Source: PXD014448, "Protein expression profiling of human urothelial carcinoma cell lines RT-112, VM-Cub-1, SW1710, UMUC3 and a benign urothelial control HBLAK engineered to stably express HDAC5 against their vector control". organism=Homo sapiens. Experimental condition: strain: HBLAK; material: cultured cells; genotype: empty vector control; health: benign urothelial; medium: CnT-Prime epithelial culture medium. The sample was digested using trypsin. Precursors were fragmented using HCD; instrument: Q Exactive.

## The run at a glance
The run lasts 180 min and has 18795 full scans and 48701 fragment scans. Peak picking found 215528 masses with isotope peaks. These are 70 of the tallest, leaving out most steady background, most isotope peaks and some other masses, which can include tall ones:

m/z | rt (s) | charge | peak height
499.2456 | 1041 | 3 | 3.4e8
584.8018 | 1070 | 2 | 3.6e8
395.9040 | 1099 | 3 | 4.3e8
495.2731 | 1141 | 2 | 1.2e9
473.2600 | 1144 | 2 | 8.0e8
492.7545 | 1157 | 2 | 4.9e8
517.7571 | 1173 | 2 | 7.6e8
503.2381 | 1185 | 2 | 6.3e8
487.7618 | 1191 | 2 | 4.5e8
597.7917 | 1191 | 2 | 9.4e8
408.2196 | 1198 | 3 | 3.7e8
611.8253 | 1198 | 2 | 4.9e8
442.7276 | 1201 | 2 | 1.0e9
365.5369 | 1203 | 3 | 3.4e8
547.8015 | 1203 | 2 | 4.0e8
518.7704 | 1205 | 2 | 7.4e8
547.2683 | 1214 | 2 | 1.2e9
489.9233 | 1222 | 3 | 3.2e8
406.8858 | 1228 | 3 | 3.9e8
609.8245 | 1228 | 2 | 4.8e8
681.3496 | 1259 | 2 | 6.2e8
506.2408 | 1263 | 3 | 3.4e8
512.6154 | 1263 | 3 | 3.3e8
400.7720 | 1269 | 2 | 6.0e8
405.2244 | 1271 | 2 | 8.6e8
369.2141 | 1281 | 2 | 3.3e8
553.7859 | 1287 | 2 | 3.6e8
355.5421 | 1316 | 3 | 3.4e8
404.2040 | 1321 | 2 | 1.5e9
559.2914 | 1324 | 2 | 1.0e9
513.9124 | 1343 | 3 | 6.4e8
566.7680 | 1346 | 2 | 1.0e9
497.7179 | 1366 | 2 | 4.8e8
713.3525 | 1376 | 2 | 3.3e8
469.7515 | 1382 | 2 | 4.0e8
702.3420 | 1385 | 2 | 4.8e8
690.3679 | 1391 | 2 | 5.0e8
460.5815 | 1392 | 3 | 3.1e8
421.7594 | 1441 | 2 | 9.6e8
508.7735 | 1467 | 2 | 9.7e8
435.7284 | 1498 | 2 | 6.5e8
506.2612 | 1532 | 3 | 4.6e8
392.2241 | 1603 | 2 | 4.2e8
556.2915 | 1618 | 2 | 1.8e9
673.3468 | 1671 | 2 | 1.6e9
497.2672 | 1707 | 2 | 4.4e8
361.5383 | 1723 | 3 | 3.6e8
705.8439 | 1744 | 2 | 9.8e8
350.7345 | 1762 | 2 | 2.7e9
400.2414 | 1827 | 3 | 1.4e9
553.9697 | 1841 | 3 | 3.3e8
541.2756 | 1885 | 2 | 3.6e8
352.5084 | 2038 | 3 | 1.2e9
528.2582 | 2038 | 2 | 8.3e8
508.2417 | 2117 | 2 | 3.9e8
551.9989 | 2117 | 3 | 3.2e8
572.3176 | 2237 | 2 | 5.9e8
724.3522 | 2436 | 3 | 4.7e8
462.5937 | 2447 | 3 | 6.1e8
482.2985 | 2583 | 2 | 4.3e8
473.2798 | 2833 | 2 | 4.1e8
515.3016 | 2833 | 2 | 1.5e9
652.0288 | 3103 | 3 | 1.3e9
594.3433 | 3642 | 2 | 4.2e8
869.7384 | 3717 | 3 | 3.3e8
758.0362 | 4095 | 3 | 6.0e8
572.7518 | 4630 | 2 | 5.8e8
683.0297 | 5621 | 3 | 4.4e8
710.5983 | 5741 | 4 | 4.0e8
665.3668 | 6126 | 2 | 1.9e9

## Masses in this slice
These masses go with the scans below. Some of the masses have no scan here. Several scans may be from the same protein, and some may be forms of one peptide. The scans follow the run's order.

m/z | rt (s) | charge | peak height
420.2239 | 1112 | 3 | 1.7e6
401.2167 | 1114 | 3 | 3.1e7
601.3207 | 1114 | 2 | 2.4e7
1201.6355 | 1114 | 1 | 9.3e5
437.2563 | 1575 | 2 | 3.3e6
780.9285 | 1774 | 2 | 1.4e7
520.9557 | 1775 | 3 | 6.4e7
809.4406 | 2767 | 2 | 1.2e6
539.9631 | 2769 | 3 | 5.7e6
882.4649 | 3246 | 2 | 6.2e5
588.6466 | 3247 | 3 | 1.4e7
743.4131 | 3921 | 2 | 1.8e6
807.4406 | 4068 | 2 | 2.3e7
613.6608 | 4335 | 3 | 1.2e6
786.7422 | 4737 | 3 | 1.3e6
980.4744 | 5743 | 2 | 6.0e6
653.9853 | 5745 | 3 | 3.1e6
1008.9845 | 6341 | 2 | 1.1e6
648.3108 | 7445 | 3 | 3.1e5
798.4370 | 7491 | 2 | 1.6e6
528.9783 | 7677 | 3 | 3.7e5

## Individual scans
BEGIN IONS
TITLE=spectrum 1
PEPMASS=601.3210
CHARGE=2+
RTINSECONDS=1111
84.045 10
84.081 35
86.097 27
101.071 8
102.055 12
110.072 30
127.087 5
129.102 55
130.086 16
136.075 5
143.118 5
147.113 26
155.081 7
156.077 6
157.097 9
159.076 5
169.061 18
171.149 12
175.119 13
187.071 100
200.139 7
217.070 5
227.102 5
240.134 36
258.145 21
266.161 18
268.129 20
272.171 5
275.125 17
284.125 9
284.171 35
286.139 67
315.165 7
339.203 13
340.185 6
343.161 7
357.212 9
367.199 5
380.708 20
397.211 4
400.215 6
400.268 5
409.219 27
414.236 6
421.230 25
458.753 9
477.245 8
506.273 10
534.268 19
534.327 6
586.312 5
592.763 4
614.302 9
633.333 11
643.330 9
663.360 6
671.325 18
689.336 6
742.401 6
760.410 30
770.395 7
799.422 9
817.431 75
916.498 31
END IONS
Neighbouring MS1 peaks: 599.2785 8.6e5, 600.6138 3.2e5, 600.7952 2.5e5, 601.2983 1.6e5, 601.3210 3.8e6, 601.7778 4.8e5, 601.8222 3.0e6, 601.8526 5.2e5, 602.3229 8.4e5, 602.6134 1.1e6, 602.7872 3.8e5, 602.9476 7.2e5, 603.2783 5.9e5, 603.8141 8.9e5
Annotation: 147.113 (y1 +K) | 284.171 (y2 +H) | 421.230 (y3 +H) | 663.360 (y5 +EL) | 760.410 (y6 +P) | 380.708 (y6(2+)) | 817.431 (y7 +G) | 409.219 (y7(2+)) | 916.498 (y8 +V) | 458.753 (y8(2+)) | 187.071 (b2 +EG) | 286.139 (b3 +V) | 129.102 (y1-H2O) | 130.086 (y1-NH3) | 266.161 (y2-H2O) | 742.401 (y6-H2O) | 799.422 (y7-H2O) | 400.215 (y7-H2O(2+)) | 169.061 (b2-H2O) | 268.129 (b3-H2O) | 367.199 (b4-H2O) | 102.055 (a1) | 159.076 (a2) | 258.145 (a3) | 127.087 (int(GP-CO)) | 155.081 (int(GP)) | 157.097 (int(GV)) | 227.102 (int(PE)) | 275.125 (int(HH)) | 284.125 (int(GPE)) | 340.185 (int(PEL)) | 397.211 (int(GPEL)) | 477.245 (int(PELH)) | 614.302 (int(PELHH)) | 84.045 (Imm-E-H2O) | 84.081 (Imm-K-NH3) | 86.097 (Imm-L/I) | 110.072 (Imm-H)
Proposed peptides: {"EGVVGPELHHK": "99%"}
From: Plectin (PLEC, Q15149)

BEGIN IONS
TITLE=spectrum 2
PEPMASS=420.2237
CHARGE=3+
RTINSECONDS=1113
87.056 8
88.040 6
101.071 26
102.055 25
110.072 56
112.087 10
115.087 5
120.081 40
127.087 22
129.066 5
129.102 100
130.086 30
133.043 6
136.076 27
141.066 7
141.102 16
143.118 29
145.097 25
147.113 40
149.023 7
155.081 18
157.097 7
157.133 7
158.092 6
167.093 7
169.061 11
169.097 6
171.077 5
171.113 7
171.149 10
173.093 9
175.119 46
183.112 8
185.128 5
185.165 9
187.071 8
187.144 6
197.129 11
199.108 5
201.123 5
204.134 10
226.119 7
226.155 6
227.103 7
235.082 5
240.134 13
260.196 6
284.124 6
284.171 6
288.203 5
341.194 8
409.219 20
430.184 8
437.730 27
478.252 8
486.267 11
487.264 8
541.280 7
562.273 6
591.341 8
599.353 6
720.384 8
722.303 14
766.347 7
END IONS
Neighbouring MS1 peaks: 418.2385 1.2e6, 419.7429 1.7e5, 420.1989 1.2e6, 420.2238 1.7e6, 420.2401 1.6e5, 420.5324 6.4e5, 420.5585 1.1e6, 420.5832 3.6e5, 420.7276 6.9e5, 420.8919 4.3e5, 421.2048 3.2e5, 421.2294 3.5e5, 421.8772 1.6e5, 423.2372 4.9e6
Annotation: 147.113 (y1 +K) | 341.194 (y2 +H(cam)) | 478.252 (y3 +H) | 591.341 (y4 +L) | 720.384 (y5 +E) | 409.219 (y6(2+) +P) | 437.730 (y7(2+) +G) | 487.264 (y8(2+) +V) | 187.071 (b2 +EG) | 129.102 (y1-H2O) | 130.086 (y1-NH3) | 169.061 (b2-H2O) | 102.055 (a1) | 284.124 (int(GPE)) | 110.072 (Imm-H)
Proposed peptides: {"EGVVGPELHH(cam)K": "40%", "EGVVGPELH(cam)HK": "35%", "something unlisted": "25%"}
The site of the modification is ambiguous.
From: Plectin (PLEC, Q15149), if the peptide is right

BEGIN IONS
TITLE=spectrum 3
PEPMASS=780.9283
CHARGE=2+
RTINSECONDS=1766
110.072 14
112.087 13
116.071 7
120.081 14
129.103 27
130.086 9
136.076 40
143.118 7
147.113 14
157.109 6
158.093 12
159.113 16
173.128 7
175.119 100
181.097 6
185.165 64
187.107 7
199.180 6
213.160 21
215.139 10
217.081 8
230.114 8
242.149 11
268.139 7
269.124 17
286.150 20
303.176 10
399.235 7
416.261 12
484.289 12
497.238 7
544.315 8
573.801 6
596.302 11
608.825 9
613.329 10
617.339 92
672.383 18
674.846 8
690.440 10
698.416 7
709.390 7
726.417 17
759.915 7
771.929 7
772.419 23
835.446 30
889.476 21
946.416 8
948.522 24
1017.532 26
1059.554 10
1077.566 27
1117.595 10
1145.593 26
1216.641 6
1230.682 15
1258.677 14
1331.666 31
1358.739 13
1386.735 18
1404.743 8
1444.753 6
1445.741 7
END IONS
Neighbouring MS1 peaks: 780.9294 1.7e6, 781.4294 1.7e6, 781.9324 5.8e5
Annotation: 175.119 (y1 +R) | 303.176 (y2 +Q) | 416.261 (y3 +L) | 544.315 (y4 +Q) | 672.383 (y5 +Q) | 835.446 (y6 +Y) | 948.522 (y7 +L) | 1077.566 (y8 +E) | 617.339 (y9(2+) +R) | 674.846 (y10(2+) +D) | 213.160 (b2 +VI) | 484.289 (b4 +DR) | 613.329 (b5 +E) | 726.417 (b6 +L) | 889.476 (b7 +Y) | 1017.532 (b8 +Q) | 1145.593 (b9 +Q) | 1258.677 (b10 +L) | 1386.735 (b11 +Q) | 157.109 (y1-H2O) | 158.093 (y1-NH3) | 286.150 (y2-NH3) | 399.235 (y3-NH3) | 1059.554 (y8-H2O) | 1216.641 (y9-NH3) | 608.825 (y9-NH3(2+)) | 1331.666 (y10-NH3) | 1444.753 (y11-NH3) | 596.302 (b5-NH3) | 709.390 (b6-NH3) | 185.165 (a2) | 698.416 (a6) | 1117.595 (a9) | 1230.682 (a10) | 1358.739 (a11) | 771.929 (p-H2O(2+)) | 772.419 (p-NH3(2+)) | 242.149 (int(QL)) | 112.087 (Imm-R-NH3) | 136.076 (Imm-Y)
Proposed peptides: {"VIDRELYQQLQR": "99%"}
From: Plectin (PLEC, Q15149)

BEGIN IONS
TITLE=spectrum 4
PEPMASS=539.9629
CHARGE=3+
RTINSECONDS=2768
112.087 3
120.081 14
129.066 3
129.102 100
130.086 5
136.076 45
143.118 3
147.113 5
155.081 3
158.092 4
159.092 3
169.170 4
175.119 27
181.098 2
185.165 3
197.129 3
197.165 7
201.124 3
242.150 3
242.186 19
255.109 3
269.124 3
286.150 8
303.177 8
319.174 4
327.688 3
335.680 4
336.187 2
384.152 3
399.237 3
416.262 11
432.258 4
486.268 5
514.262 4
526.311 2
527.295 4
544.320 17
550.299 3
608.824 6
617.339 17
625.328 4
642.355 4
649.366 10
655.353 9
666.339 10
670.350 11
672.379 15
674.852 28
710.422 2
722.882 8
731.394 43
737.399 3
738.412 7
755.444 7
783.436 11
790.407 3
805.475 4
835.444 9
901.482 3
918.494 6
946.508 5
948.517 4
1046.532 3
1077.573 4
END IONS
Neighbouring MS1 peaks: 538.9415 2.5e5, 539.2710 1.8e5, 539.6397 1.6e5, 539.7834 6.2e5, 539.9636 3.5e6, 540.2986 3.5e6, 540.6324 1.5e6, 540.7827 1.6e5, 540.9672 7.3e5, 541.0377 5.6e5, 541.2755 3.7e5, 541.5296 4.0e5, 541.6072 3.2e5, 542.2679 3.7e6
Compared with scan 3, the neutral mass is about 57.02 Da heavier. Recurring here: scan 3's y2, y3, y4, y5, y6, y8, y9(2+) and y10(2+). Moved by the same mass: that scan's b5 to 670.350, b6 to 783.436.
Annotation: 175.119 (y1 +R) | 303.177 (y2 +Q) | 416.262 (y3 +L) | 544.320 (y4 +Q) | 672.379 (y5 +Q) | 835.444 (y6 +Y) | 1077.573 (y8 +EL) | 617.339 (y9(2+) +R) | 674.852 (y10(2+) +D) | 731.394 (y11(2+) +I) | 670.350 (b5) | 335.680 (b5(2+)) | 783.436 (b6 +L) | 158.092 (y1-NH3) | 286.150 (y2-NH3) | 399.237 (y3-NH3) | 526.311 (y4-H2O) | 527.295 (y4-NH3) | 655.353 (y5-NH3) | 608.824 (y9-NH3(2+)) | 666.339 (y10-NH3(2+)) | 722.882 (y11-NH3(2+)) | 129.102 (a1) | 242.186 (a2) | 642.355 (a5) | 755.444 (a6) | 242.150 (int(QL)) | 514.262 (int(IDRE)) | 112.087 (Imm-R-NH3) | 136.076 (Imm-Y)
Proposed peptides: {"(cam)-VIDRELYQQLQR": "90%"}
From: Plectin (PLEC, Q15149)

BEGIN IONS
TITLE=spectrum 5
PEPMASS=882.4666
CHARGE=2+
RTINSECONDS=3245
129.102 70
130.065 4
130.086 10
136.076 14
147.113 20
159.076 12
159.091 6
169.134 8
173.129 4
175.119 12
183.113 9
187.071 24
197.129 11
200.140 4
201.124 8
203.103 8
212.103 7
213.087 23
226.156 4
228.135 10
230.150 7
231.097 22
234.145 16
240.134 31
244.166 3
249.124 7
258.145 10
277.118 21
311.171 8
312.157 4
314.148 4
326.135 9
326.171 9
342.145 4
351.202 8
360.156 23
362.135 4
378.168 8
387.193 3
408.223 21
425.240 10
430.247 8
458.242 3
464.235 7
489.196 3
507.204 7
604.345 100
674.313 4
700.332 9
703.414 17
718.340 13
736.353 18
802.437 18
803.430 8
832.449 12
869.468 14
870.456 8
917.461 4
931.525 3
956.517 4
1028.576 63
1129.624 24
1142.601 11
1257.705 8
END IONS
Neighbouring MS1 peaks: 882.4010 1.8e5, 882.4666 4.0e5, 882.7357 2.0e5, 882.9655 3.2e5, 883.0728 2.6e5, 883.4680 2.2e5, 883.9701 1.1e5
Annotation: 147.113 (y1 +K) | 351.202 (y3 +GF) | 408.223 (y4 +G) | 604.345 (y6 +PV) | 703.414 (y7 +V) | 832.449 (y8 +E) | 931.525 (y9 +V) | 1028.576 (y10 +P) | 1129.624 (y11 +T) | 231.097 (b2 +ET) | 378.168 (b3 +F) | 507.204 (b4 +E) | 736.353 (b6 +KT) | 129.102 (y1-H2O) | 130.086 (y1-NH3) | 213.087 (b2-H2O) | 360.156 (b3-H2O) | 489.196 (b4-H2O) | 718.340 (b6-H2O) | 203.103 (a2) | 169.134 (int(PV-CO)) | 197.129 (int(PV)) | 230.150 (int(KT)) | 240.134 (int(EK-H2O)) | 249.124 (int(TF)) | 258.145 (int(EK)) | 277.118 (int(FE)) | 311.171 (int(PVGG)) | 326.171 (int(PVE)) | 425.240 (int(PVEV)) | 458.242 (int(PVGGF))
Proposed peptides: {"ETFEKTPVEVPVGGFK": "99%"}
From: Plectin (PLEC, Q15149)

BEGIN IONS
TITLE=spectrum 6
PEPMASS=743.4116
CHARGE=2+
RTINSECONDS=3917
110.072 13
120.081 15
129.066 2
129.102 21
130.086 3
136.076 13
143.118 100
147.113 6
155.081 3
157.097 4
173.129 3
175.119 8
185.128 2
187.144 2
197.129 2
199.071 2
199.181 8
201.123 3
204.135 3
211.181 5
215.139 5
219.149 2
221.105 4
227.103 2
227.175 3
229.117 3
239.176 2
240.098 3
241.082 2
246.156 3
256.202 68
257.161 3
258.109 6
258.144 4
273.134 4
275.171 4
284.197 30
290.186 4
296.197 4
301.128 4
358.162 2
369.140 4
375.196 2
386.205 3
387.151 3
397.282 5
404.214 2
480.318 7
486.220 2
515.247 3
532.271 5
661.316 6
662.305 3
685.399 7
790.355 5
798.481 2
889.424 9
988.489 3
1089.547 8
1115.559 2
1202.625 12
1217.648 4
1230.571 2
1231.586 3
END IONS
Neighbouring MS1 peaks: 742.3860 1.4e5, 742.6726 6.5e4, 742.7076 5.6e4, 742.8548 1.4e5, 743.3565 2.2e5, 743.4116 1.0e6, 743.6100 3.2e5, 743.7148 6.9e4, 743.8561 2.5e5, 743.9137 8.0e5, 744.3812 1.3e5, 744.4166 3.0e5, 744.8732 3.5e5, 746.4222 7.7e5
Annotation: 147.113 (y1 +K) | 275.171 (y2 +Q) | 404.214 (y3 +E) | 532.271 (y4 +Q) | 661.316 (y5 +E) | 790.355 (y6 +E) | 889.424 (y7 +V) | 988.489 (y8 +V) | 1089.547 (y9 +T) | 1202.625 (y10 +I) | 284.197 (b2 +(cam)-II) | 397.282 (b3 +I) | 129.102 (y1-H2O) | 130.086 (y1-NH3) | 257.161 (y2-H2O) | 258.144 (y2-NH3) | 386.205 (y3-H2O) | 515.247 (y4-NH3) | 480.318 (b4-H2O) | 143.118 (a1) | 256.202 (a2) | 173.129 (int(TV-CO)) | 187.144 (int(IT-CO)) | 197.129 (int(IT-H2O)) | 199.181 (int(II-CO)) | 201.123 (int(TV)) | 215.139 (int(IT)) | 227.175 (int(II)) | 229.117 (int(VE)) | 240.098 (int(EQ-H2O)) | 258.109 (int(EQ)) | 358.162 (int(VEE)) | 369.140 (int(EEQ-H2O)) | 387.151 (int(EEQ)) | 486.220 (int(VEEQ))
Proposed peptides: {"(cam)-IIITVVEEQEQK": "70%", "something unlisted": "30%"}
From: Plectin (PLEC, Q15149), if the peptide is right

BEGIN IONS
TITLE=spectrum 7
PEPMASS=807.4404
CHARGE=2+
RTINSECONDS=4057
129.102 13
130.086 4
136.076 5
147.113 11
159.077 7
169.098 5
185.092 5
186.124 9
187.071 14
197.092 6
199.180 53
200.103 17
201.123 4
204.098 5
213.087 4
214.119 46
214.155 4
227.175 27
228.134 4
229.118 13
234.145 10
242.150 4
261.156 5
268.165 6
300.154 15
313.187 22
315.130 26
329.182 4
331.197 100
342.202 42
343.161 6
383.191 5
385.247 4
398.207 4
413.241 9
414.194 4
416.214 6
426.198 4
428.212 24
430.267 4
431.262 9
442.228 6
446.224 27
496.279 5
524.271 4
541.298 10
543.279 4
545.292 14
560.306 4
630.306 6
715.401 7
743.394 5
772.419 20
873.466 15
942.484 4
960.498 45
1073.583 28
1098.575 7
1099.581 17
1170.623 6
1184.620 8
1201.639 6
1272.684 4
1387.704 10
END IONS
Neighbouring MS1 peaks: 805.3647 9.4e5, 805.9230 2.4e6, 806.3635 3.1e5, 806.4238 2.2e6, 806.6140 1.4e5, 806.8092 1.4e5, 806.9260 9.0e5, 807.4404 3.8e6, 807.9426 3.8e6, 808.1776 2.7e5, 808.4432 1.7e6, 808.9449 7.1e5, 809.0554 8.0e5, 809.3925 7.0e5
Annotation: 147.113 (y1 +K) | 234.145 (y2 +S) | 331.197 (y3 +P) | 446.224 (y4 +D) | 545.292 (y5 +V) | 715.401 (y7 +GI) | 772.419 (y8 +G) | 873.466 (y9 +T) | 960.498 (y10 +S) | 1073.583 (y11 +L) | 1201.639 (y12 +Q) | 1272.684 (y13 +A) | 1387.704 (y14 +D) | 227.175 (b2 +LL) | 342.202 (b3 +D) | 413.241 (b4 +A) | 541.298 (b5 +Q) | 129.102 (y1-H2O) | 130.086 (y1-NH3) | 313.187 (y3-H2O) | 428.212 (y4-H2O) | 942.484 (y10-H2O) | 1184.620 (y12-NH3) | 524.271 (b5-NH3) | 199.180 (a2) | 385.247 (a4) | 159.077 (int(TG)) | 185.092 (int(PS)) | 187.071 (int(DA)) | 200.103 (int(AQ)) | 201.123 (int(LS)) | 213.087 (int(DP)) | 214.155 (int(QL-CO)) | 228.134 (int(GGI)) | 229.118 (int(LD)) | 242.150 (int(QL)) | 300.154 (int(LDA)) | 315.130 (int(DAQ)) | 329.182 (int(QLS))
Proposed peptides: {"LLDAQLSTGGIVDPSK": "99%"}
From: Plectin (PLEC, Q15149)

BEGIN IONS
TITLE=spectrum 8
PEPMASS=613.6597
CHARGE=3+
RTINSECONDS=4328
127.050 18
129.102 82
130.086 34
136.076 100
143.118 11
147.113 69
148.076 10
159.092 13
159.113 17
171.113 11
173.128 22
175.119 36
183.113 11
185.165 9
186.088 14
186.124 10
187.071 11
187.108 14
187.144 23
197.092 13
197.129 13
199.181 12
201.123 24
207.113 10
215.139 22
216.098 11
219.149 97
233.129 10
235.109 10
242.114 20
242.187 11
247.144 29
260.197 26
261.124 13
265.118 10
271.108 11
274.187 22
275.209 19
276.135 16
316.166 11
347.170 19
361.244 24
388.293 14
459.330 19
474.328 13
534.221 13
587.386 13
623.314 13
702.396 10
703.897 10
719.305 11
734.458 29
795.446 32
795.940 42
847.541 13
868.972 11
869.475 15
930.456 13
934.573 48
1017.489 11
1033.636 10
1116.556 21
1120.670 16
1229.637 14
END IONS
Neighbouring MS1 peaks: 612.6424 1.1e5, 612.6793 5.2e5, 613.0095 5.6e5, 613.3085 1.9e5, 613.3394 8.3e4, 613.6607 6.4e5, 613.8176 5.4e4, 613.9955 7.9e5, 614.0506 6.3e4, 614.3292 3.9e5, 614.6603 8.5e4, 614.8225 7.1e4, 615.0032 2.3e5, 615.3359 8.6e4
Annotation: 147.113 (y1 +K) | 275.209 (y2 +K) | 388.293 (y3 +L) | 459.330 (y4 +A) | 587.386 (y5 +Q) | 734.458 (y6 +F) | 847.541 (y7 +L) | 934.573 (y8 +S) | 1033.636 (y9 +V) | 1120.670 (y10 +S) | 703.897 (y13(2+) +TGQ) | 534.221 (b4) | 719.305 (b6 +GQ) | 129.102 (y1-H2O) | 130.086 (y1-NH3) | 242.114 (a2) | 347.170 (int(FQA)) | 136.076 (Imm-Y)
Proposed peptides: {"(cam)-DPYTGQSVSLFQALKK": "75%", "something unlisted": "25%"}
From: Plectin (PLEC, Q15149), if the peptide is right

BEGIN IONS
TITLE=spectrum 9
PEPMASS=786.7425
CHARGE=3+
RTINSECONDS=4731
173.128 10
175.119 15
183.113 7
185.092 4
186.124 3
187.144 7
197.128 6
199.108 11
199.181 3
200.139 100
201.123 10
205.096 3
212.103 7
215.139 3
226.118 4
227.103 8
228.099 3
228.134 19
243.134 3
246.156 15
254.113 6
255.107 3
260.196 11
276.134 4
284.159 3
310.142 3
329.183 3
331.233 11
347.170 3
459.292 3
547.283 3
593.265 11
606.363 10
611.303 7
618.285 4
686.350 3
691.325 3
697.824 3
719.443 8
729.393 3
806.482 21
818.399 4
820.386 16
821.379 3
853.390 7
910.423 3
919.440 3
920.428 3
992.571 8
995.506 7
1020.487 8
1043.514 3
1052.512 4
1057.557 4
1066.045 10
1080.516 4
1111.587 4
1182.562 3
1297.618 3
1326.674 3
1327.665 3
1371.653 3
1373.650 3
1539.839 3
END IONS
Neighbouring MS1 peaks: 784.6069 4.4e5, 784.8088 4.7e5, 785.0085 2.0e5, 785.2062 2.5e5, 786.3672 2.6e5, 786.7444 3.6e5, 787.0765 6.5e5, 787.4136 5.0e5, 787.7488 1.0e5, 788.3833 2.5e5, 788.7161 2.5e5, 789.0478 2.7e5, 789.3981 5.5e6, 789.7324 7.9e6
Annotation: 260.196 (y2 +LK) | 331.233 (y3 +A) | 459.292 (y4 +Q) | 606.363 (y5 +F) | 719.443 (y6 +L) | 806.482 (y7 +S) | 992.571 (y9 +SV) | 1066.045 (y19(2+)) | 228.134 (b2 +(cam)-AV) | 329.183 (b3 +T) | 820.386 (b7) | 1080.516 (b9 +PY) | 200.139 (a2) | 1052.512 (a9) | 173.128 (int(VT-CO)) | 183.113 (int(VT-H2O)) | 201.123 (int(VT)) | 276.134 (int(FQ)) | 347.170 (int(FQA))
Proposed peptides: {"(cam)-AVTGYRDPYTGQSVSLFQALK": "70%", "something unlisted": "30%"}
From: Plectin (PLEC, Q15149), if the peptide is right

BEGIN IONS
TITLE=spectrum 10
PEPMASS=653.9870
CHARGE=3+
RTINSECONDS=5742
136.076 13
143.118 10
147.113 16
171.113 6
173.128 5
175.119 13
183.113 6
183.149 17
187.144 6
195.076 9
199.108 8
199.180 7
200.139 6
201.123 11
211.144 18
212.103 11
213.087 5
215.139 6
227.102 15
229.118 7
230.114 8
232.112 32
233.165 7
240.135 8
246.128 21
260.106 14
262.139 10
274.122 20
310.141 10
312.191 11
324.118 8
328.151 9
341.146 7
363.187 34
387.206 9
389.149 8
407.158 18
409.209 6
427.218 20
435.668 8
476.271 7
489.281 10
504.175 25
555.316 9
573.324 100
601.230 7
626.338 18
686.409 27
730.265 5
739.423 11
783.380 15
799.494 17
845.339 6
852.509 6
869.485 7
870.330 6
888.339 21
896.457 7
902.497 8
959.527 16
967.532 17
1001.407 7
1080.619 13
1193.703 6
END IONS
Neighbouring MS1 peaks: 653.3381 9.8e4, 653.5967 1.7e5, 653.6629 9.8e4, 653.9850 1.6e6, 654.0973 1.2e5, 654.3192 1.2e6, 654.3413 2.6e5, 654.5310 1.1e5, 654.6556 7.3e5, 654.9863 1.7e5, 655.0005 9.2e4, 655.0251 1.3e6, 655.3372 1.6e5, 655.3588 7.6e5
Annotation: 147.113 (y1 +K) | 262.139 (y2 +D) | 363.187 (y3 +T) | 476.271 (y4 +L) | 573.324 (y5 +P) | 686.409 (y6 +L) | 799.494 (y7 +L) | 959.527 (y8 +C(cam)) | 260.106 (b2 +C(cam)V) | 389.149 (b3 +E) | 504.175 (b4 +D) | 601.230 (b5 +P) | 730.265 (b6 +E) | 888.339 (b8 +TG) | 555.316 (y5-H2O) | 870.330 (b8-H2O) | 232.112 (a2) | 143.118 (int(GL-CO)) | 171.113 (int(GL)) | 183.149 (int(LP-CO)) | 187.144 (int(LT-CO)) | 199.108 (int(PE-CO)) | 201.123 (int(VE-CO)) | 211.144 (int(LP)) | 213.087 (int(DP)) | 215.139 (int(LT)) | 227.102 (int(PE)) | 229.118 (int(VE)) | 246.128 (int(LC(cam)-CO)) | 274.122 (int(LC(cam))) | 310.141 (int(PET-H2O)) | 312.191 (int(PLT)) | 328.151 (int(PET)) | 387.206 (int(LC(cam)L)) | 427.218 (int(PLTD))
Proposed peptides: {"C(cam)VEDPETGLC(cam)LLPLTDK": "99%"}
From: Plectin (PLEC, Q15149)

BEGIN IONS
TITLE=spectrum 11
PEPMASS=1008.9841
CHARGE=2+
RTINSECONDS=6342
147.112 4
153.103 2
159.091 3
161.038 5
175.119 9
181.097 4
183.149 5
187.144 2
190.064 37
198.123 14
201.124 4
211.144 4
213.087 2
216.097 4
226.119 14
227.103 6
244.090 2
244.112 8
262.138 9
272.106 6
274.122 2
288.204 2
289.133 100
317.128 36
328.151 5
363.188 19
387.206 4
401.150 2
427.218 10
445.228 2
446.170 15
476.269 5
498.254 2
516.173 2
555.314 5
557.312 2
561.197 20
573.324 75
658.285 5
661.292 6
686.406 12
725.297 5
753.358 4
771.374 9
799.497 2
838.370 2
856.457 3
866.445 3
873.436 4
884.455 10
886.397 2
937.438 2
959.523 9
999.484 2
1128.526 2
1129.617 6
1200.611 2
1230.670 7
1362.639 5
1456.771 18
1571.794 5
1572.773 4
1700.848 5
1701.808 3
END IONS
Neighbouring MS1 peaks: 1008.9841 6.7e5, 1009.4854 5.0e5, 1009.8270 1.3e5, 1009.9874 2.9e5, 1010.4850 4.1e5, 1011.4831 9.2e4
Compared with scan 10, this peptide measures about 57.01 Da heavier. Shared peaks include scan 10's y1, y2, y3, y4, y5, y6, y7 and y8. Shifted by that mass: scan 10's b2 to 317.128, b3 to 446.170, b4 to 561.197.
Annotation: 147.112 (y1 +K) | 262.138 (y2 +D) | 363.188 (y3 +T) | 476.269 (y4 +L) | 573.324 (y5 +P) | 686.406 (y6 +L) | 799.497 (y7 +L) | 959.523 (y8 +C(cam)) | 1129.617 (y10 +GL) | 1230.670 (y11 +T) | 1456.771 (y13 +PE) | 1571.794 (y14 +D) | 1700.848 (y15 +E) | 317.128 (b2 +(cam)-C(cam)V) | 446.170 (b3 +E) | 561.197 (b4 +D) | 555.314 (y5-H2O) | 190.064 (a1) | 289.133 (a2) | 183.149 (int(LP-CO)) | 211.144 (int(LP)) | 213.087 (int(DP)) | 227.103 (int(PE)) | 274.122 (int(LC(cam))) | 328.151 (int(PET)) | 387.206 (int(LC(cam)L)) | 427.218 (int(PLTD)) | 498.254 (int(PETGL)) | 658.285 (int(PETGLC(cam)))
Proposed peptides: {"(cam)-C(cam)VEDPETGLC(cam)LLPLTDK": "65%", "something unlisted": "35%"}
From: Plectin (PLEC, Q15149), if the peptide is right

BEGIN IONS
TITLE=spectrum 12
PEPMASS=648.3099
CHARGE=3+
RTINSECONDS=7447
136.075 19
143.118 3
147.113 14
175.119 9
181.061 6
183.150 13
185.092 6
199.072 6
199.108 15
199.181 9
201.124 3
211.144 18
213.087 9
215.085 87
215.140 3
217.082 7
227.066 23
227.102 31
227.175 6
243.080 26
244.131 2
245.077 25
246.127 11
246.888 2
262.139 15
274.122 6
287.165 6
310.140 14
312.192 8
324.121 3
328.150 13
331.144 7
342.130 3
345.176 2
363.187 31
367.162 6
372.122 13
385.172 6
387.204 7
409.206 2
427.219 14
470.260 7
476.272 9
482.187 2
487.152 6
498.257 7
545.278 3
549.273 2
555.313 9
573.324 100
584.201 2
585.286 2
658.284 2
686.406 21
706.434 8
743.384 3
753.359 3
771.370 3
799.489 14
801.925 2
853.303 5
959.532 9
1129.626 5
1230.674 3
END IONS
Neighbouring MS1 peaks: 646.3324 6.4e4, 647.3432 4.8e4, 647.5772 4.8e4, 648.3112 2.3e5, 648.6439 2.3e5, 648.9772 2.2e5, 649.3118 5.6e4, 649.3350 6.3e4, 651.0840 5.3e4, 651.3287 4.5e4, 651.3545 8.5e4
Against scan 10, this peptide measures about 17.03 Da lighter. Shared peaks include that scan's y1, y2, y3, y4, y5, y6 and y7. Shifted by that mass: that scan's b2 to 243.080, b3 to 372.122, b4 to 487.152, b5 to 584.201.
Annotation: 147.113 (y1 +K) | 262.139 (y2 +D) | 363.187 (y3 +T) | 476.272 (y4 +L) | 573.324 (y5 +P) | 287.165 (y5(2+)) | 686.406 (y6 +L) | 799.489 (y7 +L) | 1129.626 (y10 +GLC(cam)) | 1230.674 (y11 +T) | 243.080 (b2 +C(pyrocam)V) | 372.122 (b3 +E) | 487.152 (b4 +D) | 584.201 (b5 +P) | 244.131 (y2-H2O) | 345.176 (y3-H2O) | 555.313 (y5-H2O) | 853.303 (b8-H2O) | 215.085 (a2) | 183.150 (int(LP-CO)) | 185.092 (int(DP-CO)) | 199.072 (int(TD-H2O)) | 199.108 (int(PE-CO)) | 199.181 (int(LL-CO)) | 211.144 (int(LP)) | 213.087 (int(DP)) | 215.140 (int(LT)) | 217.082 (int(TD)) | 227.066 (int(ED-H2O)) | 227.102 (int(PE)) | 227.175 (int(LL)) | 245.077 (int(ED)) | 246.127 (int(LC(cam)-CO)) | 274.122 (int(LC(cam))) | 310.140 (int(PET-H2O)) | 312.192 (int(PLT)) | 324.121 (int(EDP-H2O)) | 328.150 (int(PET)) | 331.144 (int(GLC(cam))) | 342.130 (int(EDP)) | 385.172 (int(PETG)) | 387.204 (int(LC(cam)L)) | 427.219 (int(PLTD)) | 498.257 (int(PETGL)) | 658.284 (int(PETGLC(cam)))
Proposed peptides: {"C(pyrocam)VEDPETGLC(cam)LLPLTDK": "75%", "something unlisted": "25%"}
From: Plectin (PLEC, Q15149), if the peptide is right

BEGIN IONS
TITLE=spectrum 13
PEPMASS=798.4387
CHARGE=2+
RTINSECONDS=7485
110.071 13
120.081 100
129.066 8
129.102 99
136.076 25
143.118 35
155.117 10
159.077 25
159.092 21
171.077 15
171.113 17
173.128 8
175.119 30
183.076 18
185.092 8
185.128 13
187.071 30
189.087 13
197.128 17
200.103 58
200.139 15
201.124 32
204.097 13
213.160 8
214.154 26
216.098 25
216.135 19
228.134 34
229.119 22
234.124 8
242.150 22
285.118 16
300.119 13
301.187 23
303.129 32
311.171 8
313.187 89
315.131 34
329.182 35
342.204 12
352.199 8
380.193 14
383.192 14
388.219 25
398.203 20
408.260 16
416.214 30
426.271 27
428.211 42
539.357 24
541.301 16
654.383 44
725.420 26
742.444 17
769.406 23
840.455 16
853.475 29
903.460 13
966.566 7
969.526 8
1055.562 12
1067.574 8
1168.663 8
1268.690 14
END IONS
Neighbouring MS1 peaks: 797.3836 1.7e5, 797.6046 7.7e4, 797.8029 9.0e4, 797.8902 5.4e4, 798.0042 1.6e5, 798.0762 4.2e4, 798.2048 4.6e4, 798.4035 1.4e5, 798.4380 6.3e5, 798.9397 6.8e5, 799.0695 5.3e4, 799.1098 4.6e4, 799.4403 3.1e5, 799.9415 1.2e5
Annotation: nothing assigned
Proposed peptides: unidentified

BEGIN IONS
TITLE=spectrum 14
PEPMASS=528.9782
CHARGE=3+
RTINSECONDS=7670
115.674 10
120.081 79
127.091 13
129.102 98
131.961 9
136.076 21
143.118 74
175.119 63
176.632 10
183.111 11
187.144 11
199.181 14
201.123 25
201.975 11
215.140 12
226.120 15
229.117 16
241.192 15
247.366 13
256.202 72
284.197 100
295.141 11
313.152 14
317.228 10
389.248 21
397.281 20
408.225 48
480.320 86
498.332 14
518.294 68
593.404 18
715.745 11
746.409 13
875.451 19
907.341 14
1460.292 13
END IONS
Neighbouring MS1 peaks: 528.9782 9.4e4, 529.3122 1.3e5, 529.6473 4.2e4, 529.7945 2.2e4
Annotation: 175.119 (y1 +R) | 389.248 (y3 +TL) | 518.294 (y4 +E) | 746.409 (y6 +EV) | 875.451 (y7 +E) | 284.197 (b2 +(cam)-IL) | 397.281 (b3 +I) | 498.332 (b4 +T) | 480.320 (b4-H2O) | 593.404 (b5-H2O) | 143.118 (a1) | 256.202 (a2) | 187.144 (int(IT-CO)) | 201.123 (int(VE-CO)) | 215.140 (int(IT)) | 229.117 (int(VE))
Proposed peptides: {"(cam)-ILITIVEEVETLR": "70%", "something unlisted": "30%"}
From: Plectin (PLEC, Q15149), if the peptide is right

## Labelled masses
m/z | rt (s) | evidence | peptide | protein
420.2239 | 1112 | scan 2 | EGVVGPELHH(cam)K (only a guess) | PLEC, if the peptide is right
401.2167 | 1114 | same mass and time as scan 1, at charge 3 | EGVVGPELHHK | PLEC
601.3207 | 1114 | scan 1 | EGVVGPELHHK | PLEC
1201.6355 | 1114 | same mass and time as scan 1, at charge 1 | EGVVGPELHHK | PLEC
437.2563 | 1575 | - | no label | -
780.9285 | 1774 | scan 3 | VIDRELYQQLQR | PLEC
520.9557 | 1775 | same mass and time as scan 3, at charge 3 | VIDRELYQQLQR | PLEC
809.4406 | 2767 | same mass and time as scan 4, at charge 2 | (cam)-VIDRELYQQLQR | PLEC
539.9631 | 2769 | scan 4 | (cam)-VIDRELYQQLQR | PLEC
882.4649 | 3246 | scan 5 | ETFEKTPVEVPVGGFK | PLEC
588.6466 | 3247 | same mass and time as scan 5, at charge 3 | ETFEKTPVEVPVGGFK | PLEC
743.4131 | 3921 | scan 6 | (cam)-IIITVVEEQEQK (uncertain) | PLEC, if the peptide is right
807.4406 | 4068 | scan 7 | LLDAQLSTGGIVDPSK | PLEC
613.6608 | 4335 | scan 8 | (cam)-DPYTGQSVSLFQALKK (uncertain) | PLEC, if the peptide is right
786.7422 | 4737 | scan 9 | (cam)-AVTGYRDPYTGQSVSLFQALK (uncertain) | PLEC, if the peptide is right
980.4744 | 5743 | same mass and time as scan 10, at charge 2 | C(cam)VEDPETGLC(cam)LLPLTDK | PLEC
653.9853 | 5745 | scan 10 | C(cam)VEDPETGLC(cam)LLPLTDK | PLEC
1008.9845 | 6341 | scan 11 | (cam)-C(cam)VEDPETGLC(cam)LLPLTDK (uncertain) | PLEC, if the peptide is right
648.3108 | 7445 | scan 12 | C(pyrocam)VEDPETGLC(cam)LLPLTDK (uncertain) | PLEC, if the peptide is right
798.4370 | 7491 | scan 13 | no label | -
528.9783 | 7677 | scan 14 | (cam)-ILITIVEEVETLR (uncertain) | PLEC, if the peptide is right

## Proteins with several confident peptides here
- Scans 1, 3, 4, 5, 7 and 10: 5 peptides of Plectin (PLEC, Q15149). These scans cover residues 2893-2903, 3008-3024, 3128-3139, 3270-3285 and 3369-3384 of its 4684 residues. Scans 2, 6, 8, 9, 11, 12 and 14 may belong here too.